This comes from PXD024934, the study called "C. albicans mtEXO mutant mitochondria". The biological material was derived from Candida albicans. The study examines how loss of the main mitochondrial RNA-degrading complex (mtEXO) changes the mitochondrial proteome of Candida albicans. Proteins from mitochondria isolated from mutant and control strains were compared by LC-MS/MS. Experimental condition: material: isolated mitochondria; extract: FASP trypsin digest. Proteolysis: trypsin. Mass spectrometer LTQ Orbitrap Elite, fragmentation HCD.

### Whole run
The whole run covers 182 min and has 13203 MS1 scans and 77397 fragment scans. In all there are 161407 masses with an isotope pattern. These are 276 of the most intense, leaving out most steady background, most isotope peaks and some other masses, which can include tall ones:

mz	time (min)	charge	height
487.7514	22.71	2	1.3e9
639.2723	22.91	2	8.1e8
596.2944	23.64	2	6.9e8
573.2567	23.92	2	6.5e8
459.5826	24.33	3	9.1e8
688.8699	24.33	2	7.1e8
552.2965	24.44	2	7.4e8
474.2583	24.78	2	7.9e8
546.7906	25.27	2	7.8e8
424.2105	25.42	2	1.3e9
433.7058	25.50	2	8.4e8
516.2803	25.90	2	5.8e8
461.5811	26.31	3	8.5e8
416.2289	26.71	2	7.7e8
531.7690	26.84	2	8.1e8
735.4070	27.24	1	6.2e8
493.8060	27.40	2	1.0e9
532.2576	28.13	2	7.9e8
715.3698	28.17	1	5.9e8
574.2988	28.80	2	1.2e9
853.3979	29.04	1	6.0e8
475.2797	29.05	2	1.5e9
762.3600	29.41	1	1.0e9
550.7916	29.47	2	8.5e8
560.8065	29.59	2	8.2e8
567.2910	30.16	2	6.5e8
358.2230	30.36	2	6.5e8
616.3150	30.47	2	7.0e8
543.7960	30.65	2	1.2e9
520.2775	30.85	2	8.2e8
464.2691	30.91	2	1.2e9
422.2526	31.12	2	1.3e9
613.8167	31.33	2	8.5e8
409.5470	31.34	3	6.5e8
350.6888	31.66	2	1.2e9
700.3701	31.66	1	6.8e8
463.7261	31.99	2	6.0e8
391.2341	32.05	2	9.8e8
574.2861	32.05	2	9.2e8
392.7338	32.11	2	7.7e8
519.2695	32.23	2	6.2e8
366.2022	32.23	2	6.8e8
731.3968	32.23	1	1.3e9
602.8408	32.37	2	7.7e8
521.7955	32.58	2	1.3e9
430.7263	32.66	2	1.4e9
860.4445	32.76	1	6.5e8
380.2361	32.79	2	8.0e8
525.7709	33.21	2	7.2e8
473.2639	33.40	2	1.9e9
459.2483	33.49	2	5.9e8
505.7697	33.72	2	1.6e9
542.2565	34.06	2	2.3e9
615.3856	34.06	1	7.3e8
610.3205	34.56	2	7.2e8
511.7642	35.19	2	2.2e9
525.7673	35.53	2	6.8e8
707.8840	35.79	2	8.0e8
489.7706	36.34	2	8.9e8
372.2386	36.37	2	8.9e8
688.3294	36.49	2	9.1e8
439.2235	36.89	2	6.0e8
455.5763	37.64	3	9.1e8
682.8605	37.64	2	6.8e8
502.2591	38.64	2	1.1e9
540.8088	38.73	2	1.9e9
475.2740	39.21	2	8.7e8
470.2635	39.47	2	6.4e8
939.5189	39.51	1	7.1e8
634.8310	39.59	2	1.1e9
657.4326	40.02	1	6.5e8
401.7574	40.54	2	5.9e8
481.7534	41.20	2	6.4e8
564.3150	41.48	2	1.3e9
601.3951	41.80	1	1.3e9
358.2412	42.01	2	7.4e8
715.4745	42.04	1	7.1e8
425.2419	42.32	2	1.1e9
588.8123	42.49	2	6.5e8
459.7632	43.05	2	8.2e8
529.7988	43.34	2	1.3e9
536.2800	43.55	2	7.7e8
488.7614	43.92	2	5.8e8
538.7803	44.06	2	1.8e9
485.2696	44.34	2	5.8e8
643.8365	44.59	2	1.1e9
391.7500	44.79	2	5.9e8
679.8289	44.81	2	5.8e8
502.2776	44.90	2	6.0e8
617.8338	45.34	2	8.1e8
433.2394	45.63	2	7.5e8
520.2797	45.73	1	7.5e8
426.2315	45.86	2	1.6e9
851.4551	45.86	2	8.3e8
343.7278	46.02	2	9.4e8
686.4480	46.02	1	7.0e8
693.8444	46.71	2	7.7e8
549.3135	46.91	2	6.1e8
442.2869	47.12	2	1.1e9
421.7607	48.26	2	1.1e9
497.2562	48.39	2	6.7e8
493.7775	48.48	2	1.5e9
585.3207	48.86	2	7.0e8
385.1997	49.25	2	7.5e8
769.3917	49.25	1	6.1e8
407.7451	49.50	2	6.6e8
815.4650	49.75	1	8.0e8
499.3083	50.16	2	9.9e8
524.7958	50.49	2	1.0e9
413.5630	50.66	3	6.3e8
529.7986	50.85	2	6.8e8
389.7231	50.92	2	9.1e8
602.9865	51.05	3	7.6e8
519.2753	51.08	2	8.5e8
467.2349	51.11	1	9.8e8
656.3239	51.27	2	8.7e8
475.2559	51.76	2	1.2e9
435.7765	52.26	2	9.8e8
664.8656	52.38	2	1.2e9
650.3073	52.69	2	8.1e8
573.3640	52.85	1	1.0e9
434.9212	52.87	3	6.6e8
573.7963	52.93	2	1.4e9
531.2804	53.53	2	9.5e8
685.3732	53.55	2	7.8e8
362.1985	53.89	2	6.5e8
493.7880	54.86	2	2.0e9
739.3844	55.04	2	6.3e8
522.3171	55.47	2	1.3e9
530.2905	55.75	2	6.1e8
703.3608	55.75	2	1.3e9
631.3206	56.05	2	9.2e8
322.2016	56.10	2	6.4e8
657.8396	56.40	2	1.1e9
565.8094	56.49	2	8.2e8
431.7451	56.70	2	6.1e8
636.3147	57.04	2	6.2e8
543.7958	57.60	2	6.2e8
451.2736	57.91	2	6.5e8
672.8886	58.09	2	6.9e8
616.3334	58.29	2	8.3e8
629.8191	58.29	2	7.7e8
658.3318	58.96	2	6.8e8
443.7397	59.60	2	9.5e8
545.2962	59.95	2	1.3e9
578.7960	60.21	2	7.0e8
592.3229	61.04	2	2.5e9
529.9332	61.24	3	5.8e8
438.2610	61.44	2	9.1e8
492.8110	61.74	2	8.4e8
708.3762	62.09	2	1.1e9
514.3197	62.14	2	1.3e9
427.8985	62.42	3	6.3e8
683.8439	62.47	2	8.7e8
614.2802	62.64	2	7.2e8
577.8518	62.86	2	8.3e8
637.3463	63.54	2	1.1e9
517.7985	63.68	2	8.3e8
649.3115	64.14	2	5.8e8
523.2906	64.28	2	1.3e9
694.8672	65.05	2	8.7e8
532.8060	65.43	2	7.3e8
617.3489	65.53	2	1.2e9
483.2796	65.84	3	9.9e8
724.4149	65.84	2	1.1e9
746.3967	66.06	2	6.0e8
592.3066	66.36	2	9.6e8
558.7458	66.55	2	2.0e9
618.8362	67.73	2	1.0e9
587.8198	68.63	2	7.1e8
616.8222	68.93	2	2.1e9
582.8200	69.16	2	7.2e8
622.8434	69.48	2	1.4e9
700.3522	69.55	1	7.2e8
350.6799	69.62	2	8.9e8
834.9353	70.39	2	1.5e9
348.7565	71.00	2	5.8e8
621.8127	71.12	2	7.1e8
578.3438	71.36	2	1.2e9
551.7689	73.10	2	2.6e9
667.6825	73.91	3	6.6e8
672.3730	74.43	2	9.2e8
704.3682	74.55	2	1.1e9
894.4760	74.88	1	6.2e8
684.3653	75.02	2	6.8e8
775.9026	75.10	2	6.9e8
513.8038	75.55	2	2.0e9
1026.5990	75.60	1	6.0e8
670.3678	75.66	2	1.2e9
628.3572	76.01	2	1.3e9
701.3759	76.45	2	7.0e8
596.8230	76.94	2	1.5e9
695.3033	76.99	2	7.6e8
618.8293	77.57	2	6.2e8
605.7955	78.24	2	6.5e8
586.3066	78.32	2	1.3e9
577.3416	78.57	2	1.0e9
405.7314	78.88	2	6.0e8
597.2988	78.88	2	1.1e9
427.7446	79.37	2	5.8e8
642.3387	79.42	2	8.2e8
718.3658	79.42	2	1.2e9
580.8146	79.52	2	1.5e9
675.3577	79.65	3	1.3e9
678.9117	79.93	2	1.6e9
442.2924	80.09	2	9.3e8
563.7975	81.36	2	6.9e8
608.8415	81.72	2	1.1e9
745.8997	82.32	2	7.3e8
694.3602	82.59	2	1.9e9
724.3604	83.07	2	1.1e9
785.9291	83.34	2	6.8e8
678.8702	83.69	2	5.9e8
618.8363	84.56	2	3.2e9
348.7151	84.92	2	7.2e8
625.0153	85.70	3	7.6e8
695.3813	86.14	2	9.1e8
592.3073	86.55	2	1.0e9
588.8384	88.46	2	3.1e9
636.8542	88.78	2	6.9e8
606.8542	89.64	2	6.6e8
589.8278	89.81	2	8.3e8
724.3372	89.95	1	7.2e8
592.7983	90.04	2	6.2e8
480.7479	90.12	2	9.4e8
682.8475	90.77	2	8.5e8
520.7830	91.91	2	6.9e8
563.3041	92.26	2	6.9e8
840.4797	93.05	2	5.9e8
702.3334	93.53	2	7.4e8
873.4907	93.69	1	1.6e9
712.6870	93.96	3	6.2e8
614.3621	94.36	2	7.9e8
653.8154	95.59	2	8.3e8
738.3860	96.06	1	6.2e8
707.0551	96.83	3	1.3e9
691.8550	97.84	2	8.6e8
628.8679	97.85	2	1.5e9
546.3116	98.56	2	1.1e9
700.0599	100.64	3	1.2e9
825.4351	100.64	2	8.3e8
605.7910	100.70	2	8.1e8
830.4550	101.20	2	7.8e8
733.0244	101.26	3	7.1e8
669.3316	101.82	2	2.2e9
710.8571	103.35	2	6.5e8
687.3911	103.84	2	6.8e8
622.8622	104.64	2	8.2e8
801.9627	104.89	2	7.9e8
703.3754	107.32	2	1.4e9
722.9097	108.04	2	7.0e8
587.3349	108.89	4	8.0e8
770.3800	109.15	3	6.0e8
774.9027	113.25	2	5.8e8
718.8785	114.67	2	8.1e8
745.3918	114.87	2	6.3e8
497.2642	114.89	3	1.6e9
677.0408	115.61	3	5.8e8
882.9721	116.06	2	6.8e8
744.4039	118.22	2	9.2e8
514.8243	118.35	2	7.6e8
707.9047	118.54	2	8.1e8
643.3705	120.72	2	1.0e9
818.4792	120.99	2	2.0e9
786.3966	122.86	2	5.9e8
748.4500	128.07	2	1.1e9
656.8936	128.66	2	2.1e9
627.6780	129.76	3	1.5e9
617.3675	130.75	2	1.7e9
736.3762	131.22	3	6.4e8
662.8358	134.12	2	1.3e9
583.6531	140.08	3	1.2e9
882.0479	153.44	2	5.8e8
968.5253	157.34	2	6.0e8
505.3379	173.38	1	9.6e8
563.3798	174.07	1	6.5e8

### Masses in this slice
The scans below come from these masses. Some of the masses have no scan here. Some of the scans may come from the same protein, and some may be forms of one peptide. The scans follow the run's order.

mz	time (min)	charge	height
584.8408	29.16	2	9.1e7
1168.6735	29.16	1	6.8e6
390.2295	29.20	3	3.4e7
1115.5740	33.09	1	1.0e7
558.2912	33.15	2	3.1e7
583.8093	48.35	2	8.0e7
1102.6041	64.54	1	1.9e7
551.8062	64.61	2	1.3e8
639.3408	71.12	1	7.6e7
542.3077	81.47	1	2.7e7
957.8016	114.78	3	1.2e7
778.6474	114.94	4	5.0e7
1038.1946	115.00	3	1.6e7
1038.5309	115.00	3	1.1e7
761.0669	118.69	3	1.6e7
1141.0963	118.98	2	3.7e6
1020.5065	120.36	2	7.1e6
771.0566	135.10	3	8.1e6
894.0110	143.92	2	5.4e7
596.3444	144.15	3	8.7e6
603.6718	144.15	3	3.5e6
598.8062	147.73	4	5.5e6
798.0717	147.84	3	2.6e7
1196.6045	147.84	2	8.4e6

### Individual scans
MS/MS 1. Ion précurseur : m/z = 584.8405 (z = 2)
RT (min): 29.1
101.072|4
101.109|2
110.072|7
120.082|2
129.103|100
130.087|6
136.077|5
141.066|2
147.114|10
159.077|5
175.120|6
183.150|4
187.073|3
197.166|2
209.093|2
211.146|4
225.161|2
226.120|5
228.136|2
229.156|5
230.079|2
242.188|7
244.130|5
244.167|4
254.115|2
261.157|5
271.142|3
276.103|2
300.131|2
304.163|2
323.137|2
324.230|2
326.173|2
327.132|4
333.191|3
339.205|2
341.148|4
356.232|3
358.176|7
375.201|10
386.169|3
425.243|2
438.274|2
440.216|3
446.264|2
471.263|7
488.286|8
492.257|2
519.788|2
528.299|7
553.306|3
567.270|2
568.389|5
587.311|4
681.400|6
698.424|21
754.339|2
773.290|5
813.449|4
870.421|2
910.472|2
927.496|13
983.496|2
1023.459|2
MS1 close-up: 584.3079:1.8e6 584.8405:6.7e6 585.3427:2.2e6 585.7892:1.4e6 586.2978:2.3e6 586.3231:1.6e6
Putative peptide: IKNDPILNNK 99%
Fragment ions:
- 147.114: y1
- 261.157: y2
- 375.201: y3
- 488.286: y4
- 698.424: y6
- 813.449: y7
- 927.496: y8
- 528.299: y9++
- 242.188: b2
- 356.232: b3
- 471.263: b4
- 681.400: b6
- 129.103: y1-H2O
- 130.087: y1-NH3
- 244.130: y2-NH3
- 358.176: y3-NH3
- 910.472: y8-NH3
- 519.788: y9-NH3++
- 225.161: b2-NH3
- 339.205: b3-NH3
- 324.230: internal-PIL
- 326.173: internal-DPI
- 327.132: internal-NDP
- 438.274: internal-PILN
- 440.216: internal-NDPI
- 101.109: imm K

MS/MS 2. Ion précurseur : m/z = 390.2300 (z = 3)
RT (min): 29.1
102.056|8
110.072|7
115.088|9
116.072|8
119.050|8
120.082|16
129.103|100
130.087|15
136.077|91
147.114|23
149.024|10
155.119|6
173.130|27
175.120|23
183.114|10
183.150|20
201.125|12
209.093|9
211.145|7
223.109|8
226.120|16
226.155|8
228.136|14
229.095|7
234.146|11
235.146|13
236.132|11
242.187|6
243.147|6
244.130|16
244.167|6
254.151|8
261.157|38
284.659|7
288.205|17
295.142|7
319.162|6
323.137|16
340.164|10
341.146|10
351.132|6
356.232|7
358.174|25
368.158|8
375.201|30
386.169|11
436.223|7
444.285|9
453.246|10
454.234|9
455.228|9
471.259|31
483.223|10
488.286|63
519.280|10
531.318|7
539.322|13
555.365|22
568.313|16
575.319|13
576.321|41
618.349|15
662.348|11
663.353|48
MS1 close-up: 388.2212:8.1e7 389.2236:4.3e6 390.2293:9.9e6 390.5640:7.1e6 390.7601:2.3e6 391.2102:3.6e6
Same neutral mass as scan 1, in a different charge state and at about the same time. Shared peaks include scan 1's b2, b3, b4, y1, y2, y3 and y4.
Putative peptide: IKNDPILNNK 99%
Fragment ions:
- 147.114: y1
- 261.157: y2
- 375.201: y3
- 488.286: y4
- 242.187: b2
- 356.232: b3
- 471.259: b4
- 236.132: b4++
- 568.313: b5
- 284.659: b5++
- 129.103: y1-H2O
- 130.087: y1-NH3
- 243.147: y2-H2O
- 244.130: y2-NH3
- 358.174: y3-NH3
- 453.246: b4-H2O
- 454.234: b4-NH3
- 455.228: internal-KNDP

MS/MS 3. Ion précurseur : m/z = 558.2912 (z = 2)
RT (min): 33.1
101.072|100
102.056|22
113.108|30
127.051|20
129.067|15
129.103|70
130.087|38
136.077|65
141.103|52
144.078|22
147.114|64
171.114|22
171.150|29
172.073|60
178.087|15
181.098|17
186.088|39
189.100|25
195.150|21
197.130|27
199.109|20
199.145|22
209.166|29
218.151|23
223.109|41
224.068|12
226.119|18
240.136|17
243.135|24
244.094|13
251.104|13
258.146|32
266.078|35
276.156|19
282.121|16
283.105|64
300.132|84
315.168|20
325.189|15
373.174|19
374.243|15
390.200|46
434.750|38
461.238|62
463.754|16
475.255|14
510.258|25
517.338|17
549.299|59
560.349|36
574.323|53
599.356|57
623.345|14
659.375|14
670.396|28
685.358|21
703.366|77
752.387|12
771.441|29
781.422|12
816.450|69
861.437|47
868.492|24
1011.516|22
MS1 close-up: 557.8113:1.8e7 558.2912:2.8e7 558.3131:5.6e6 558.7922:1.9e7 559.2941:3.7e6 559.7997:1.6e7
Putative peptide: NGQIELANEK 99%
Fragment ions:
- 147.114: y1
- 276.156: y2
- 390.200: y3
- 461.238: y4
- 574.323: y5
- 703.366: y6
- 816.450: y7
- 172.073: b2
- 300.132: b3
- 129.103: y1-H2O
- 130.087: y1-NH3
- 258.146: y2-H2O
- 373.174: y3-NH3
- 685.358: y6-H2O
- 463.754: y8-H2O++
- 282.121: b3-H2O
- 283.105: b3-NH3
- 144.078: a2
- 101.072: imm Q
- 102.056: imm E

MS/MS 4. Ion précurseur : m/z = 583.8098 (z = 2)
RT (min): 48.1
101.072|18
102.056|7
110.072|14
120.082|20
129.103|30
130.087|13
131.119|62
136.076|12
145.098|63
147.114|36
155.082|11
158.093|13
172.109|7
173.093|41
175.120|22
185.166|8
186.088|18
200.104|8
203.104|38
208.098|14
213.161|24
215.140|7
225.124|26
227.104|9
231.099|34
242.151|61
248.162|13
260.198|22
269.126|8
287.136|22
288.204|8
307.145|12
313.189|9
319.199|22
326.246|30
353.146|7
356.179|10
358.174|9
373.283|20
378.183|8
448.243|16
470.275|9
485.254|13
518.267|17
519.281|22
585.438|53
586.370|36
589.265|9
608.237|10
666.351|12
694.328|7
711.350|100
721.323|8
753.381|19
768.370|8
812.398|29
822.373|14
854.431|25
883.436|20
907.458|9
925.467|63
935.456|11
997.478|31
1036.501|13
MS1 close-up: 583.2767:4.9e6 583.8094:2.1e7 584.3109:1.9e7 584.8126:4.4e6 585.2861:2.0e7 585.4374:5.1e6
Putative peptide: IQATSFAEATK 99%
Fragment ions:
- 147.114: y1
- 248.162: y2
- 319.199: y3
- 448.243: y4
- 519.281: y5
- 666.351: y6
- 753.381: y7
- 854.431: y8
- 925.467: y9
- 242.151: b2
- 313.189: b3
- 129.103: y1-H2O
- 130.087: y1-NH3
- 907.458: y9-H2O
- 1036.501: y10-NH3
- 518.267: y10-H2O++
- 225.124: b2-NH3
- 101.072: imm Q
- 102.056: imm E
- 120.082: imm F

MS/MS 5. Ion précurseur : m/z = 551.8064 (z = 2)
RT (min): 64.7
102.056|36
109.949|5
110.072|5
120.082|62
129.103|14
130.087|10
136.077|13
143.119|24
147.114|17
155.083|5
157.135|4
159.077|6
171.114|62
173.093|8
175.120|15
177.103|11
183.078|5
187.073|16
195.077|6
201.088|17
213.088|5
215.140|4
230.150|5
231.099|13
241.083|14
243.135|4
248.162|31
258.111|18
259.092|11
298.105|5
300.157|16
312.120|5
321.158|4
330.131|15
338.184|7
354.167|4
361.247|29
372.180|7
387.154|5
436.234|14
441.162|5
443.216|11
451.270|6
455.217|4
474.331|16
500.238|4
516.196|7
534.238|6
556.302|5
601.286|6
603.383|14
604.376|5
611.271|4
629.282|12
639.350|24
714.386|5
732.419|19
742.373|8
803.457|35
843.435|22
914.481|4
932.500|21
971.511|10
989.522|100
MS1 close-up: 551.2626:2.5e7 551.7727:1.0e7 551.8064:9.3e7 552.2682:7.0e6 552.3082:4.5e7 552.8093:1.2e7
Putative peptide: IGEAEELLTK 99%
Fragment ions:
- 147.114: y1
- 248.162: y2
- 361.247: y3
- 474.331: y4
- 732.419: y6
- 803.457: y7
- 932.500: y8
- 989.522: y9
- 171.114: b2
- 300.157: b3
- 500.238: b5
- 629.282: b6
- 742.373: b7
- 129.103: y1-H2O
- 130.087: y1-NH3
- 230.150: y2-H2O
- 914.481: y8-H2O
- 971.511: y9-H2O
- 611.271: b6-H2O
- 143.119: a2
- 601.286: a6
- 159.077: internal-GE-CO
- 173.093: internal-EA-CO
- 183.078: internal-EA-H2O
- 187.073: internal-GE
- 201.088: internal-EA
- 215.140: internal-LT
- 231.099: internal-EE-CO
- 241.083: internal-EE-H2O
- 243.135: internal-EL
- 258.111: internal-GEA
- 259.092: internal-EE
- 312.120: internal-EAE-H2O
- 330.131: internal-EAE
- 354.167: internal-EEL-H2O
- 372.180: internal-EEL
- 387.154: internal-GEAE
- 443.216: internal-AEEL
- 102.056: imm E

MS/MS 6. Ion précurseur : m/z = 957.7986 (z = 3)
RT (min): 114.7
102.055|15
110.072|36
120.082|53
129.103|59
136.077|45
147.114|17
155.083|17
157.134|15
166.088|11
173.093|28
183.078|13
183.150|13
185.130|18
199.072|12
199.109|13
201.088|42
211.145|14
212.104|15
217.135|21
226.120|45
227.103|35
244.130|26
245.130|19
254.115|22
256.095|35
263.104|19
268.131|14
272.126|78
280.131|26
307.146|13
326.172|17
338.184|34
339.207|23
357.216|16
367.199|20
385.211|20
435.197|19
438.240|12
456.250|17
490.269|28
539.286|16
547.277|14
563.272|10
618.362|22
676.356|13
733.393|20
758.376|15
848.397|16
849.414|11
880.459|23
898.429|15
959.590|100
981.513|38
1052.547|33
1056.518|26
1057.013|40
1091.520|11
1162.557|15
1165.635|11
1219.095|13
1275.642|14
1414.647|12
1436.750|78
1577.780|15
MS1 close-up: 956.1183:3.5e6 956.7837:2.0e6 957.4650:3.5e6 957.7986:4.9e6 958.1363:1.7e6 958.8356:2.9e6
Putative peptide: FPTSPEVPNYYGEILADKGDIQGAC[Carbamidomethyl]K isolated at M+2 80%; or FPTSPEVPN[Deamidated]YYGEILADKGDIQGAC[Carbamidomethyl]K isolated at M+1 10%
Fragment ions under the best match:
- 147.114: y1
- 307.146: y2
- 848.397: y8
- 1091.520: y10
- 1162.557: y11
- 1275.642: y12
- 1056.518: y19++
- 1219.095: y22++
- 245.130: b2
- 758.376: b7
- 129.103: y1-H2O
- 217.135: a2
- 102.055: imm E
- 120.082: imm F
- 136.077: imm Y
- 1057.013: y19++ 13C

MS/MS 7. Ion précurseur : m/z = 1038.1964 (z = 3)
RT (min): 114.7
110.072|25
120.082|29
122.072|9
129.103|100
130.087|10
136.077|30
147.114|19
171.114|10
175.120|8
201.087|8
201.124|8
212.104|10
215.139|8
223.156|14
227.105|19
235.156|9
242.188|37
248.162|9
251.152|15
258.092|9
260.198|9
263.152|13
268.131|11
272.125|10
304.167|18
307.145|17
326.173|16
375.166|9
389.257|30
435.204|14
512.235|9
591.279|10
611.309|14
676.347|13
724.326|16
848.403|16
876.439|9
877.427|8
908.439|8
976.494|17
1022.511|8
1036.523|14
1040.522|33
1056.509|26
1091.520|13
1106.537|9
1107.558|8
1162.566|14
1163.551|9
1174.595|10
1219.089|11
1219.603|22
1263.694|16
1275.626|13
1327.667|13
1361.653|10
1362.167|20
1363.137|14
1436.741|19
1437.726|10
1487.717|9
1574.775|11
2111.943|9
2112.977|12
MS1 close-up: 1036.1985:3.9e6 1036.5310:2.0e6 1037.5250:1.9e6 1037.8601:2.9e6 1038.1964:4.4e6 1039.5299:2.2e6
Putative peptide: LKFPTSPEVPNYYGEILADKGDIQGAC[Carbamidomethyl]K isolated at M+2 98%
Fragment ions:
- 147.114: y1
- 307.145: y2
- 435.204: y4
- 676.347: y6
- 848.403: y8
- 976.494: y9
- 1091.520: y10
- 1162.566: y11
- 1275.626: y12
- 1574.775: y15
- 1056.509: y19++
- 1219.089: y22++
- 1361.653: y25++
- 242.188: b2
- 389.257: b3
- 129.103: y1-H2O
- 130.087: y1-NH3
- 326.173: internal-PEV
- 375.166: internal-PNY
- 512.235: internal-PTSPE
- 611.309: internal-PTSPEV
- 120.082: imm F
- 136.077: imm Y

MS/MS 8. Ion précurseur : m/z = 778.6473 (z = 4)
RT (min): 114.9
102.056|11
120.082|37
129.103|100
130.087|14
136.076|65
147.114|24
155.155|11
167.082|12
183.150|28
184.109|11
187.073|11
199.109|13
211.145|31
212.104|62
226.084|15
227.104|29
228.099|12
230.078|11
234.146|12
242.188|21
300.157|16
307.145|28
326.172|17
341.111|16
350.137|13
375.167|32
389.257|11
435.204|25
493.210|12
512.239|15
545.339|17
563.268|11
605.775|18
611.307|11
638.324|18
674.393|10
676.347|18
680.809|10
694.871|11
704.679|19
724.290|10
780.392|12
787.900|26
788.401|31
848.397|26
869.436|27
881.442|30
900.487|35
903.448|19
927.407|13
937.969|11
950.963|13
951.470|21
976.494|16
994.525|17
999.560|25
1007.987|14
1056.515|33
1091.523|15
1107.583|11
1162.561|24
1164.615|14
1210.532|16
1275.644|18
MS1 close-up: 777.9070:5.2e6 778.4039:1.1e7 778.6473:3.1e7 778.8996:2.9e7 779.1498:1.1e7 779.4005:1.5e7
Putative peptide: LKFPTSPEVPNYYGEILADKGDIQGAC[Carbamidomethyl]K isolated at M+1 99%
Fragment ions:
- 147.114: y1
- 307.145: y2
- 435.204: y4
- 563.268: y5
- 676.347: y6
- 848.397: y8
- 976.494: y9
- 326.172: y9+++
- 1091.523: y10
- 1162.561: y11
- 1275.644: y12
- 638.324: y12++
- 694.871: y13++
- 787.900: y15++
- 869.436: y16++
- 950.963: y17++
- 1007.987: y18++
- 1056.515: y19++
- 704.679: y19+++
- 242.188: b2
- 389.257: b3
- 674.393: b6
- 900.487: b8
- 999.560: b9
- 129.103: y1-H2O
- 130.087: y1-NH3
- 788.401: b14-H2O++
- 184.109: internal-PN-CO
- 187.073: internal-GE
- 199.109: internal-PT
- 212.104: internal-PN
- 227.104: internal-PE
- 300.157: internal-GEI
- 350.137: internal-YGE
- 375.167: internal-PNY
- 512.239: internal-PTSPE
- 611.307: internal-PTSPEV
- 102.056: imm E
- 120.082: imm F
- 136.076: imm Y
- 951.470: y17++ 13C

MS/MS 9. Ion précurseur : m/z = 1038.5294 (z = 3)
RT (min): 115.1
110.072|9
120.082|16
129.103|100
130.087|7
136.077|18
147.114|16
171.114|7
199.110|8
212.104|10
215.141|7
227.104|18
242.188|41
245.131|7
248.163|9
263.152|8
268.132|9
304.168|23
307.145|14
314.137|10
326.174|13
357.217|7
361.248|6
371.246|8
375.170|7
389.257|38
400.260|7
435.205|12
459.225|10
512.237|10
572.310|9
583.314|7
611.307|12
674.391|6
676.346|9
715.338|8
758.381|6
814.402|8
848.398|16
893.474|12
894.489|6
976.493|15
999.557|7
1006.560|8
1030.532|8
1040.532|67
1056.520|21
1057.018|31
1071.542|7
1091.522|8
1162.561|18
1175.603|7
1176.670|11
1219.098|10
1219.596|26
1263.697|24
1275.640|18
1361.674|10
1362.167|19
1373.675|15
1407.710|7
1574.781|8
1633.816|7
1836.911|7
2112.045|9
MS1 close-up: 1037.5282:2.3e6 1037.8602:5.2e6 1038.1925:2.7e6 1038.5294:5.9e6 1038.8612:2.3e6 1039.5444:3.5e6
Putative peptide: LKFPTSPEVPNYYGEILADKGDIQGAC[Carbamidomethyl]K isolated at M+3 90%; or LKFPTSPEVPN[Deamidated]YYGEILADKGDIQGAC[Carbamidomethyl]K isolated at M+2 10%
Fragment ions under the best match:
- 147.114: y1
- 307.145: y2
- 435.205: y4
- 676.346: y6
- 848.398: y8
- 976.493: y9
- 1091.522: y10
- 1162.561: y11
- 1275.640: y12
- 1574.781: y15
- 1056.520: y19++
- 1219.098: y22++
- 1361.674: y25++
- 242.188: b2
- 389.257: b3
- 674.391: b6
- 999.557: b9
- 129.103: y1-H2O
- 130.087: y1-NH3
- 371.246: b3-H2O
- 314.137: internal-SPE
- 326.174: internal-PEV
- 375.170: internal-PNY
- 512.237: internal-PTSPE
- 611.307: internal-PTSPEV
- 120.082: imm F
- 136.077: imm Y
- 1057.018: y19++ 13C
- 1219.596: y22++ 13C
- 1362.167: y25++ 13C

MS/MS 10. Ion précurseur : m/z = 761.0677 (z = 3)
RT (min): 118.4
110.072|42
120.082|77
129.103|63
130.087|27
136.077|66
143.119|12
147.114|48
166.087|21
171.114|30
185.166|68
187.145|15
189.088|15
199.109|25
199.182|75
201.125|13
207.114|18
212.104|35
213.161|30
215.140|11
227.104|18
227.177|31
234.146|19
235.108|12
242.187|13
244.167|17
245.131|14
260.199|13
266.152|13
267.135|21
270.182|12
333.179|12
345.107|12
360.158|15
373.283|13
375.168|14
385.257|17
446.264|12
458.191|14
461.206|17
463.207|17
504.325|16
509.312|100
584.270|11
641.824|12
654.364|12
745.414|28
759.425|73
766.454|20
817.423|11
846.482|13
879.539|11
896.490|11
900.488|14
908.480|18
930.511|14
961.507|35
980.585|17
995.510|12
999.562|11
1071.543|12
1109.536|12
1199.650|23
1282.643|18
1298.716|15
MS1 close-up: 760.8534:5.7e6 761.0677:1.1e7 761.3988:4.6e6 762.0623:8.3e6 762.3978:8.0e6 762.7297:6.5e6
Putative peptide: LKFPTSPEVPNYYGEILADK 90%
Fragment ions:
- 147.114: y1
- 333.179: y3
- 446.264: y4
- 745.414: y7
- 908.480: y8
- 1071.543: y9
- 1282.643: y11
- 641.824: y11++
- 242.187: b2
- 900.488: b8
- 999.562: b9
- 129.103: y1-H2O
- 130.087: y1-NH3
- 375.168: internal-PNY
- 120.082: imm F
- 136.077: imm Y
Looks chimeric with: VLGSATAGIAEIGVFHPVDTISK, charge 3, m/z 761.42; its peaks: b2 213.161, y2 234.146, b3 270.182, y7 759.425, y8 896.490, y11 1199.650

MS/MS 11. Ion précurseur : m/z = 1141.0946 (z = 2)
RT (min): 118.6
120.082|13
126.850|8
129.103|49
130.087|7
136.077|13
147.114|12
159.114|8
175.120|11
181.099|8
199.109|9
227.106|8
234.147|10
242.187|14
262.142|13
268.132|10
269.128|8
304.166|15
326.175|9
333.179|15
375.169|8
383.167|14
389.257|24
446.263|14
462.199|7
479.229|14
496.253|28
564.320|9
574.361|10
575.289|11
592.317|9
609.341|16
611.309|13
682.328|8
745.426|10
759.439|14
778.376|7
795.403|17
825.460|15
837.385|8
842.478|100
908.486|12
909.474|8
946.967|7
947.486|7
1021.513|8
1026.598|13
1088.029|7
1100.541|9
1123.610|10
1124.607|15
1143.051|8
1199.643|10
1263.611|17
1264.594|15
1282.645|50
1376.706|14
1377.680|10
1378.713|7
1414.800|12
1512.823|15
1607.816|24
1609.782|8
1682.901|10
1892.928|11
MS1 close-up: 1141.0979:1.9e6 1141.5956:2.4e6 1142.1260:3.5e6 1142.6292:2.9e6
The same neutral mass as scan 10, at another charge and at about the same time. Recurring here: scan 10's b2, y1, y3, y4, y7, y8 and y11.
Putative peptide: LKFPTSPEVPNYYGEILADK 90%
Fragment ions:
- 147.114: y1
- 262.142: y2
- 333.179: y3
- 446.263: y4
- 745.426: y7
- 908.486: y8
- 1282.645: y11
- 1607.816: y14
- 1892.928: y17
- 946.967: y17++
- 242.187: b2
- 389.257: b3
- 129.103: y1-H2O
- 130.087: y1-NH3
- 795.403: y14-H2O++
- 909.474: b16-H2O++
- 326.175: internal-PEV
- 375.169: internal-PNY
- 611.309: internal-PTSPEV
- 120.082: imm F
- 136.077: imm Y

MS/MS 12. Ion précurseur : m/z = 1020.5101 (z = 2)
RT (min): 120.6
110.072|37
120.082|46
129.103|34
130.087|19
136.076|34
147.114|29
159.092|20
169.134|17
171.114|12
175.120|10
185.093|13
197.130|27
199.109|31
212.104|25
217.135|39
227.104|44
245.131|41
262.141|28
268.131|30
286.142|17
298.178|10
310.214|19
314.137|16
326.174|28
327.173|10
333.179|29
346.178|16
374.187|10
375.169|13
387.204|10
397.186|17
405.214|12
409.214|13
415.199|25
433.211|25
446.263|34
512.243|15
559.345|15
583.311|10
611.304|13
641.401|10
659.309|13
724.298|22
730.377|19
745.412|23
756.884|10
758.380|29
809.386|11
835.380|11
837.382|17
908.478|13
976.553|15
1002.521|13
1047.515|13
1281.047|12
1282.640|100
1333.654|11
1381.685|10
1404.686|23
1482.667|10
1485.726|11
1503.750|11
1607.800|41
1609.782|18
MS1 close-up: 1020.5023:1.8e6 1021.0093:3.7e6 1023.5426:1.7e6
Compared with scan 11, this peptide measures about 241.17 Da lighter. Shared peaks include scan 11's y1, y2, y3, y4, y7, y8, y11 and y14.
Putative peptide: FPTSPEVPNYYGEILADK 99%
Fragment ions:
- 147.114: y1
- 262.141: y2
- 333.179: y3
- 446.263: y4
- 559.345: y5
- 745.412: y7
- 908.478: y8
- 1282.640: y11
- 1607.800: y14
- 245.131: b2
- 346.178: b3
- 433.211: b4
- 659.309: b6
- 758.380: b7
- 129.103: y1-H2O
- 130.087: y1-NH3
- 415.199: b4-H2O
- 217.135: a2
- 405.214: a4
- 730.377: a7
- 169.134: internal-VP-CO
- 171.114: internal-PT-CO
- 185.093: internal-SP
- 197.130: internal-VP
- 199.109: internal-PT
- 212.104: internal-PN
- 227.104: internal-PE
- 268.131: internal-PTS-H2O
- 286.142: internal-PTS
- 314.137: internal-SPE
- 326.174: internal-PEV
- 375.169: internal-PNY
- 611.304: internal-PTSPEV
- 724.298: internal-PNYYGE
- 120.082: imm F
- 136.076: imm Y

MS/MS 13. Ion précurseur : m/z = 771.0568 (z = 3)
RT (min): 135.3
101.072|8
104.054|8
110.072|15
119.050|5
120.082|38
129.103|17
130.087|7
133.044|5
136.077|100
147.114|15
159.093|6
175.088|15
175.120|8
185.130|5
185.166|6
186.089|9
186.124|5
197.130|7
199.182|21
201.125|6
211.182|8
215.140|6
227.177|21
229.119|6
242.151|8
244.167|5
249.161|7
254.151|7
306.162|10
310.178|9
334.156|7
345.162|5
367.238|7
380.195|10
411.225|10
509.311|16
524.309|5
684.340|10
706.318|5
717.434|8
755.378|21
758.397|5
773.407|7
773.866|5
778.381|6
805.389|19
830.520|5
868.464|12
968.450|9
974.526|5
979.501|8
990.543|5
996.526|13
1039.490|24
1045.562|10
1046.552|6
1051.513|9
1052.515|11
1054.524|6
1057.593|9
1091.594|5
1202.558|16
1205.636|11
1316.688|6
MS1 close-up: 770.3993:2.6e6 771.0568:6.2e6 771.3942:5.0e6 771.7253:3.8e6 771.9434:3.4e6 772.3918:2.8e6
Putative peptide: ELHPDNVYAYIQLAC[Carbamidomethyl]ITYK 99%
Fragment ions:
- 147.114: y1
- 310.178: y2
- 411.225: y3
- 524.309: y4
- 684.340: y5
- 755.378: y6
- 868.464: y7
- 996.526: y8
- 380.195: b3
- 706.318: b6
- 805.389: b7
- 968.450: b8
- 1039.490: b9
- 1202.558: b10
- 129.103: y1-H2O
- 130.087: y1-NH3
- 979.501: y8-NH3
- 1091.594: y9-H2O
- 215.140: a2
- 185.130: internal-LA
- 242.151: internal-IQ
- 345.162: internal-LAC[Carbamidomethyl]
- 101.072: imm Q
- 110.072: imm H
- 133.044: imm C(cam)
- 136.077: imm Y

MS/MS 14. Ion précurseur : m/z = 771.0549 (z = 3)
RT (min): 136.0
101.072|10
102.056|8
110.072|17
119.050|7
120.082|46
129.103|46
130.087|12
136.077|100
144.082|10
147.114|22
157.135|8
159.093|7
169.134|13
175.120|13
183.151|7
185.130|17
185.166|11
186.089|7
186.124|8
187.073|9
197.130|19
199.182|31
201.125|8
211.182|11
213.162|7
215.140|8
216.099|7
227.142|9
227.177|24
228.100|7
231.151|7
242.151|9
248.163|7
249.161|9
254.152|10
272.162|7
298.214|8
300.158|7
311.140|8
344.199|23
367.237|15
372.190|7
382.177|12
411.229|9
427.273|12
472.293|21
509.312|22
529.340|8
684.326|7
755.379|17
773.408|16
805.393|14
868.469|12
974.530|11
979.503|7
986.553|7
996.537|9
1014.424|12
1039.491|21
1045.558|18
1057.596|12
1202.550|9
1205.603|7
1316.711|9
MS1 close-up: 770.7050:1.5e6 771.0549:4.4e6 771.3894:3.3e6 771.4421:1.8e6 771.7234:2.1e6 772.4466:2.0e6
Same precursor as scan 13. Shared peaks include that scan's b9, b10, y1, y3, y5, y6, y7 and y8.
Putative peptide: ELHPDNVYAYIQLAC[Carbamidomethyl]ITYK 98%
Fragment ions:
- 147.114: y1
- 411.229: y3
- 684.326: y5
- 755.379: y6
- 868.469: y7
- 996.537: y8
- 805.393: b7
- 1039.491: b9
- 1202.550: b10
- 129.103: y1-H2O
- 130.087: y1-NH3
- 979.503: y8-NH3
- 102.056: a1
- 215.140: a2
- 101.072: imm Q
- 110.072: imm H
- 136.077: imm Y

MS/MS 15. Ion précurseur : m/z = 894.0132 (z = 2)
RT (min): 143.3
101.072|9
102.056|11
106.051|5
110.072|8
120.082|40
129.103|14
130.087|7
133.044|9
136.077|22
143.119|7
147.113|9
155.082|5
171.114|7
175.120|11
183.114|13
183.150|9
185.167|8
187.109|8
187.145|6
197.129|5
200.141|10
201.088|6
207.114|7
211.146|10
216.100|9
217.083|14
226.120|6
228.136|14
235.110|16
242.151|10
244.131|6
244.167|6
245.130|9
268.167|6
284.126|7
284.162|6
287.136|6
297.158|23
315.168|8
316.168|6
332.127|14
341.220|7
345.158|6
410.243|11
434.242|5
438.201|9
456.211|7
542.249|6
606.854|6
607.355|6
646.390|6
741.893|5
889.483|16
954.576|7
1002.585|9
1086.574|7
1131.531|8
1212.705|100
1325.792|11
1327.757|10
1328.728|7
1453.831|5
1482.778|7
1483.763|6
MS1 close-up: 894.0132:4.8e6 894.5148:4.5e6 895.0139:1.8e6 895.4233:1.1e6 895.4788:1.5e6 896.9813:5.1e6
Putative peptide: FSVGALPLINEATVISR 90%
Fragment ions:
- 175.120: y1
- 646.390: y6
- 889.483: y8
- 1212.705: y11
- 606.854: y11++
- 1325.792: y12
- 1453.831: y14
- 235.110: b2
- 245.130: y2-NH3
- 316.168: b3-H2O
- 207.114: a2
- 226.120: internal-SVG-H2O
- 228.136: internal-VGA
- 242.151: internal-GAL
- 244.131: internal-SVG
- 315.168: internal-SVGA
- 341.220: internal-LIN
- 102.056: imm E
- 120.082: imm F
- 607.355: y11++ 13C

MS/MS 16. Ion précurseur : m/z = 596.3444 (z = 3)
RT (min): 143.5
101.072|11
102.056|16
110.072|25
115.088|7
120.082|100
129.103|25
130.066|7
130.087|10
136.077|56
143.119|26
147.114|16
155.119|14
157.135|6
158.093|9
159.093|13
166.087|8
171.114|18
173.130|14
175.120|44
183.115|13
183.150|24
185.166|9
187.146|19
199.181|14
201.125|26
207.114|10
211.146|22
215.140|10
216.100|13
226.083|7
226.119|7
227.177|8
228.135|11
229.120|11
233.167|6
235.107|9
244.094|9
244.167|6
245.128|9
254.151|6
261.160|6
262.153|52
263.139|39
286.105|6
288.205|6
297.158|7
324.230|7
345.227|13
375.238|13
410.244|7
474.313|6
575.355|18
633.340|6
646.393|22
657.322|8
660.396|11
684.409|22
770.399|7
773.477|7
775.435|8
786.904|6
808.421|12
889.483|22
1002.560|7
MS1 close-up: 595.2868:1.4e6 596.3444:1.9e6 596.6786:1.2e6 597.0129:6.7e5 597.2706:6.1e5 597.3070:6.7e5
The same neutral mass as scan 15, in a different charge state and at about the same time. Recurring here: that scan's b2, y1, y6 and y8.
Putative peptide: FSVGALPLINEATVISR 99%
Fragment ions:
- 175.120: y1
- 262.153: y2
- 375.238: y3
- 474.313: y4
- 575.355: y5
- 646.393: y6
- 775.435: y7
- 889.483: y8
- 1002.560: y9
- 235.107: b2
- 158.093: y1-NH3
- 245.128: y2-NH3
- 207.114: a2
- 228.135: internal-VGA
- 324.230: internal-LPL
- 102.056: imm E
- 120.082: imm F

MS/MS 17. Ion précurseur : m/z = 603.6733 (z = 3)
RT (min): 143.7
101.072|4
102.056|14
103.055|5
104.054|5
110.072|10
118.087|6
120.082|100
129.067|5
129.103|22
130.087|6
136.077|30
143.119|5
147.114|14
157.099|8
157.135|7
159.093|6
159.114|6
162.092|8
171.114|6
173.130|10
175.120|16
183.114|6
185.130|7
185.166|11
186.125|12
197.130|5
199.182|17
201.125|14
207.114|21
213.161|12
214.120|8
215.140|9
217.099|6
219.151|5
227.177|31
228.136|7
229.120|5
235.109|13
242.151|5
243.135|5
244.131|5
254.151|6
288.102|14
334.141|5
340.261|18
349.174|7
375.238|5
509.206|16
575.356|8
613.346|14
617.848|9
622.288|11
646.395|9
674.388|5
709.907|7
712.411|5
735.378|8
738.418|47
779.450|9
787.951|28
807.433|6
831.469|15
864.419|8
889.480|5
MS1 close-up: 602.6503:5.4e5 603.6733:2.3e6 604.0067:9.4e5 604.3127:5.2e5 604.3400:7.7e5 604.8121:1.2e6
Putative peptide: not identified

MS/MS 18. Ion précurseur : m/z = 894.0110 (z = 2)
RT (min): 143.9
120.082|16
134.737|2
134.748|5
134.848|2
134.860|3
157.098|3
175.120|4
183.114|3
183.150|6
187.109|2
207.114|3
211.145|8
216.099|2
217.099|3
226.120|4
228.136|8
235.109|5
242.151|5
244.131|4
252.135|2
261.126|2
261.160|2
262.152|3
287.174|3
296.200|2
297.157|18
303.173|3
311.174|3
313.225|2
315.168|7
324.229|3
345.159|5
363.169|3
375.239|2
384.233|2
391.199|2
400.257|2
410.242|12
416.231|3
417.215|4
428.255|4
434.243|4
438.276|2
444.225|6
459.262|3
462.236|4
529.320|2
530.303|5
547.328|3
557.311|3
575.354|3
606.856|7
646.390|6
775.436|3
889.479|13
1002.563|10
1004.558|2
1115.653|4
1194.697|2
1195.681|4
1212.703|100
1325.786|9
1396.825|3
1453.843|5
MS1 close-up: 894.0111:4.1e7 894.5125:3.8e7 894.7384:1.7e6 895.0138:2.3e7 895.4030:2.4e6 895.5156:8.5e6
The same neutral mass as scan 16, in a different charge state and at about the same time. Shared peaks include scan 16's y1, y2, y3, y5, y6, y7, y8 and y9.
Putative peptide: FSVGALPLINEATVISR 99%
Fragment ions:
- 175.120: y1
- 262.152: y2
- 375.239: y3
- 575.354: y5
- 646.390: y6
- 775.436: y7
- 889.479: y8
- 1002.563: y9
- 1115.653: y10
- 1212.703: y11
- 606.856: y11++
- 1325.786: y12
- 1396.825: y13
- 1453.843: y14
- 235.109: b2
- 391.199: b4
- 462.236: b5
- 1194.697: y11-H2O
- 1195.681: y11-NH3
- 217.099: b2-H2O
- 444.225: b5-H2O
- 557.311: b6-H2O
- 207.114: a2
- 434.243: a5
- 157.098: internal-VG
- 183.150: internal-LP-CO
- 187.109: internal-SV
- 211.145: internal-LP
- 226.120: internal-SVG-H2O
- 228.136: internal-IN
- 242.151: internal-GAL
- 244.131: internal-SVG
- 315.168: internal-SVGA
- 324.229: internal-LPL
- 438.276: internal-PLIN
- 120.082: imm F

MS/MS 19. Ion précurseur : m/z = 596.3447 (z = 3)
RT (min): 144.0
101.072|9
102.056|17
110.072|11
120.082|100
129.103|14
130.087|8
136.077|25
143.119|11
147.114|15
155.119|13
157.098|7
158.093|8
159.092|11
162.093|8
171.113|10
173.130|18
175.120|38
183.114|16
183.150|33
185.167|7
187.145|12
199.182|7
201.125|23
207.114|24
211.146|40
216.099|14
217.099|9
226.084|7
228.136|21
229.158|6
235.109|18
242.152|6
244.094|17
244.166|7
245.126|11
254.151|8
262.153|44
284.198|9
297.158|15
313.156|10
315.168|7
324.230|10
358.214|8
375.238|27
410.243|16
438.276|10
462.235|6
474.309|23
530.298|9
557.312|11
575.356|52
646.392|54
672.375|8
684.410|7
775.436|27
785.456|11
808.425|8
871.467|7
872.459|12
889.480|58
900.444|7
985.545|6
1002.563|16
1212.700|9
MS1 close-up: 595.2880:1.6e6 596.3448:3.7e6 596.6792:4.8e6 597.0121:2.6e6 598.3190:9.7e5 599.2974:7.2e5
Same neutral mass as scan 15, in a different charge state. The peaks in common include that scan's b2, y1, y6, y8 and y11.
Putative peptide: FSVGALPLINEATVISR 99%
Fragment ions:
- 175.120: y1
- 262.153: y2
- 375.238: y3
- 474.309: y4
- 575.356: y5
- 646.392: y6
- 775.436: y7
- 889.480: y8
- 1002.563: y9
- 1212.700: y11
- 235.109: b2
- 462.235: b5
- 672.375: b7
- 785.456: b8
- 158.093: y1-NH3
- 245.126: y2-NH3
- 358.214: y3-NH3
- 871.467: y8-H2O
- 872.459: y8-NH3
- 985.545: y9-NH3
- 217.099: b2-H2O
- 557.312: b6-H2O
- 207.114: a2
- 129.103: internal-VG-CO
- 157.098: internal-VG
- 173.130: internal-TV-CO
- 183.114: internal-TV-H2O
- 183.150: internal-LP-CO
- 201.125: internal-TV
- 211.146: internal-LP
- 216.099: internal-NE-CO
- 226.084: internal-NE-H2O
- 228.136: internal-IN
- 242.152: internal-GAL
- 244.094: internal-NE
- 315.168: internal-SVGA
- 324.230: internal-LPL
- 438.276: internal-PLIN
- 102.056: imm E
- 120.082: imm F

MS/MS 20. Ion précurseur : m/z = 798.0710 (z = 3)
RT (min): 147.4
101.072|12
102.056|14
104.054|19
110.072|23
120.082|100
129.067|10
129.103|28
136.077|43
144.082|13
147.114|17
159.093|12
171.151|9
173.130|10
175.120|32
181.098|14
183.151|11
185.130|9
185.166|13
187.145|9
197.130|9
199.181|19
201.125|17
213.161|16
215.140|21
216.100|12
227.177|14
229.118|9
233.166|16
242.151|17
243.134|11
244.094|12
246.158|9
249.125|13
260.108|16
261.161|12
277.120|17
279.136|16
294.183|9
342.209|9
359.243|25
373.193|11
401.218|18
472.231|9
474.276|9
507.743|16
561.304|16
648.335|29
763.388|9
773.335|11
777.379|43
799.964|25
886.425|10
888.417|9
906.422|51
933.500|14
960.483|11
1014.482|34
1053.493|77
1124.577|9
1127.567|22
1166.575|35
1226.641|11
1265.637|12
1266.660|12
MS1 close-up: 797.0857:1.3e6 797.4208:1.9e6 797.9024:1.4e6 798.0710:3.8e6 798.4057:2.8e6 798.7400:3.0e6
Putative peptide: LQKDEVDDAIVLFEESSDLAR 99%
Fragment ions:
- 175.120: y1
- 246.158: y2
- 359.243: y3
- 474.276: y4
- 561.304: y5
- 648.335: y6
- 777.379: y7
- 906.422: y8
- 1053.493: y9
- 1166.575: y10
- 1265.637: y11
- 242.151: b2
- 472.231: b8++
- 1014.482: b9
- 507.743: b9++
- 1127.567: b10
- 1226.641: b11
- 888.417: y8-H2O
- 185.130: internal-AI
- 185.166: internal-IV-CO
- 201.125: internal-EV-CO
- 213.161: internal-IV
- 229.118: internal-EV
- 233.166: internal-LF-CO
- 249.125: internal-FE-CO
- 261.161: internal-LF
- 277.120: internal-FE
- 101.072: imm Q
- 102.056: imm E
- 120.082: imm F

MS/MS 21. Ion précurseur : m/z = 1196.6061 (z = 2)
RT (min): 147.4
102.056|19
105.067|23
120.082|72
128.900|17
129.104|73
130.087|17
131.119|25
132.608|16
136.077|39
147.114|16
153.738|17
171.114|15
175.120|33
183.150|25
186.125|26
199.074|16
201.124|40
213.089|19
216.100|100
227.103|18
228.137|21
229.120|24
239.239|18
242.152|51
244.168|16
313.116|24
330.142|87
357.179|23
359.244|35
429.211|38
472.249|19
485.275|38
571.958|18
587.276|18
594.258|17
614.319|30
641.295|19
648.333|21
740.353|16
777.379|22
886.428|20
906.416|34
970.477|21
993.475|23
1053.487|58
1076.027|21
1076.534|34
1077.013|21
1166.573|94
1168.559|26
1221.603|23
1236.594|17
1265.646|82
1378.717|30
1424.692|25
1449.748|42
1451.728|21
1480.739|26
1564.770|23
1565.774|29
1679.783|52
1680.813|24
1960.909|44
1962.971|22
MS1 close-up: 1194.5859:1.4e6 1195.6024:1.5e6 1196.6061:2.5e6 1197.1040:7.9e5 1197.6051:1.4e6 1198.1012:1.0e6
The same neutral mass as scan 20, in a different charge state and at about the same time. Recurring here: scan 20's y1, y3, y6, y7, y8, y9, y10 and y11.
Putative peptide: LQKDEVDDAIVLFEESSDLAR 99%
Fragment ions:
- 175.120: y1
- 359.244: y3
- 648.333: y6
- 777.379: y7
- 906.416: y8
- 1053.487: y9
- 1166.573: y10
- 1265.646: y11
- 1378.717: y12
- 1449.748: y13
- 1564.770: y14
- 1679.783: y15
- 1076.027: y19++
- 242.152: b2
- 485.275: b4
- 614.319: b5
- 102.056: imm E
- 120.082: imm F
- 1076.534: y19++ 13C
- 1565.774: y14 13C

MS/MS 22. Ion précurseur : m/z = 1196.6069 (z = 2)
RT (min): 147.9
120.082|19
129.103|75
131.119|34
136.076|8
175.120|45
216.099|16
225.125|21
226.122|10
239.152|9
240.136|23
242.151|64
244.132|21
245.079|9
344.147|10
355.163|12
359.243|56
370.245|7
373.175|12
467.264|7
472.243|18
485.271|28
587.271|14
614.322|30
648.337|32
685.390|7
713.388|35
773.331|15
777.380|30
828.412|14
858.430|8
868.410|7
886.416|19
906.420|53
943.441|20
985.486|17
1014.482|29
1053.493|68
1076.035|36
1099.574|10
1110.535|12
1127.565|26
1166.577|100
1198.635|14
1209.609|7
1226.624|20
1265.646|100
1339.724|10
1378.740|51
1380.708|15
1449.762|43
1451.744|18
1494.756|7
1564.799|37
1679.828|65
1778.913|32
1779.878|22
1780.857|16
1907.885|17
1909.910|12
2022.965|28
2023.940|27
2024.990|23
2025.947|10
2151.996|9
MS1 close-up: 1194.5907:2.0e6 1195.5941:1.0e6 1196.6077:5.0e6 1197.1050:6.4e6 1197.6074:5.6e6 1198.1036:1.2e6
The same precursor as scan 21. Recurring here: that scan's y8, y9, y10, y11, y12, y13, y14 and y19++.
Putative peptide: LQKDEVDDAIVLFEESSDLAR 99%
Fragment ions:
- 175.120: y1
- 359.243: y3
- 648.337: y6
- 777.380: y7
- 906.420: y8
- 1053.493: y9
- 1166.577: y10
- 1265.646: y11
- 1378.740: y12
- 1449.762: y13
- 1564.799: y14
- 1679.828: y15
- 2022.965: y18
- 1076.035: y19++
- 242.151: b2
- 370.245: b3
- 485.271: b4
- 614.322: b5
- 713.388: b6
- 828.412: b7
- 943.441: b8
- 1014.482: b9
- 1127.565: b10
- 1226.624: b11
- 1339.724: b12
- 225.125: b2-NH3
- 467.264: b4-H2O
- 1110.535: b10-NH3
- 1209.609: b11-NH3
- 685.390: a6
- 1099.574: a10
- 1198.635: a11
- 244.132: internal-KD
- 245.079: internal-DE
- 344.147: internal-DEV
- 355.163: internal-KDE-H2O
- 373.175: internal-KDE
- 472.243: internal-KDEV
- 120.082: imm F

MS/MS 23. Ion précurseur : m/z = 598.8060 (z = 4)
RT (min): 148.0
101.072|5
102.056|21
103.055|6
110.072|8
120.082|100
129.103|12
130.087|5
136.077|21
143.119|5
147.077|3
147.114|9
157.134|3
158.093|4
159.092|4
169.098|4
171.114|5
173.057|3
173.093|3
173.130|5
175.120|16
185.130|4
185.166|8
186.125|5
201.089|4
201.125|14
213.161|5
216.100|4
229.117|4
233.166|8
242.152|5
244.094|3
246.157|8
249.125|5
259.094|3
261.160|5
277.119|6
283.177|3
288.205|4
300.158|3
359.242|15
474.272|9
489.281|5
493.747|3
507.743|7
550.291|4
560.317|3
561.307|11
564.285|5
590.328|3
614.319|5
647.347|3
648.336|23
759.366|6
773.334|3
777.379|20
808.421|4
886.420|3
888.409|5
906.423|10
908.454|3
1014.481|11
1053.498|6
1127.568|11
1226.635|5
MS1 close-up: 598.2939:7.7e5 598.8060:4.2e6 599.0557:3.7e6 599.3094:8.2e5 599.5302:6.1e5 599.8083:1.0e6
The same neutral mass as scan 21, in a different charge state. The peaks in common include scan 21's b2, b5, y1, y3, y6, y7, y8 and y9.
Putative peptide: LQKDEVDDAIVLFEESSDLAR 99%
Fragment ions:
- 175.120: y1
- 246.157: y2
- 359.242: y3
- 474.272: y4
- 561.307: y5
- 648.336: y6
- 777.379: y7
- 906.423: y8
- 1053.498: y9
- 242.152: b2
- 614.319: b5
- 1014.481: b9
- 507.743: b9++
- 1127.568: b10
- 564.285: b10++
- 1226.635: b11
- 808.421: b14++
- 158.093: y1-NH3
- 759.366: y7-H2O
- 888.409: y8-H2O
- 157.134: internal-AI-CO
- 185.130: internal-AI
- 185.166: internal-IV-CO
- 213.161: internal-IV
- 233.166: internal-LF-CO
- 249.125: internal-FE-CO
- 259.094: internal-EE
- 261.160: internal-LF
- 277.119: internal-FE
- 300.158: internal-DAI
- 101.072: imm Q
- 102.056: imm E
- 120.082: imm F

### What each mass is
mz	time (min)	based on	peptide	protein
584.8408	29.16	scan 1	IKNDPILNNK	TOM70
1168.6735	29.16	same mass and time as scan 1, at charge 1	IKNDPILNNK	TOM70
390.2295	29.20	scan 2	IKNDPILNNK	TOM70
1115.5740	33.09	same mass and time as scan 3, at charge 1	NGQIELANEK	TOM70
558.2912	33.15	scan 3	NGQIELANEK	TOM70
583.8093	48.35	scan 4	IQATSFAEATK	TOM70
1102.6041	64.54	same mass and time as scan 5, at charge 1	IGEAEELLTK	TOM70
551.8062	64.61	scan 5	IGEAEELLTK	TOM70
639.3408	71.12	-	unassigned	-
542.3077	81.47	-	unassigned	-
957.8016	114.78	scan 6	FPTSPEVPNYYGEILADKGDIQGAC[Carbamidomethyl]K isolated at M+2 (uncertain)	TOM70
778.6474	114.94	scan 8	LKFPTSPEVPNYYGEILADKGDIQGAC[Carbamidomethyl]K isolated at M+1	TOM70
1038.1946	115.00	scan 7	LKFPTSPEVPNYYGEILADKGDIQGAC[Carbamidomethyl]K isolated at M+2	TOM70
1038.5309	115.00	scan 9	LKFPTSPEVPNYYGEILADKGDIQGAC[Carbamidomethyl]K isolated at M+3	TOM70
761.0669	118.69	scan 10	LKFPTSPEVPNYYGEILADK	TOM70
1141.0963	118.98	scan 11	LKFPTSPEVPNYYGEILADK	TOM70
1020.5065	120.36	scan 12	FPTSPEVPNYYGEILADK	TOM70
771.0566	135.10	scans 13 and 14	ELHPDNVYAYIQLAC[Carbamidomethyl]ITYK	TOM70
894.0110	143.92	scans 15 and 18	FSVGALPLINEATVISR	TOM70
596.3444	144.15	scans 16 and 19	FSVGALPLINEATVISR	TOM70
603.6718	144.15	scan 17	unassigned	-
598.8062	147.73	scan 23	LQKDEVDDAIVLFEESSDLAR	TOM70
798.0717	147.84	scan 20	LQKDEVDDAIVLFEESSDLAR	TOM70
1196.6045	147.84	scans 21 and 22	LQKDEVDDAIVLFEESSDLAR	TOM70

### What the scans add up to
- Scans 1, 2, 3, 4, 5, 6, 7, 8, 9, 10, 11, 12, 13, 14, 15, 16, 18, 19, 20, 21, 22 and 23: 11 peptides of Protein channel (TOM70, Q59LZ5). These scans cover residues 441-469, 475-502, 517-533, 539-548, 568-588, 594-604 and 609-618 of its 629 residues.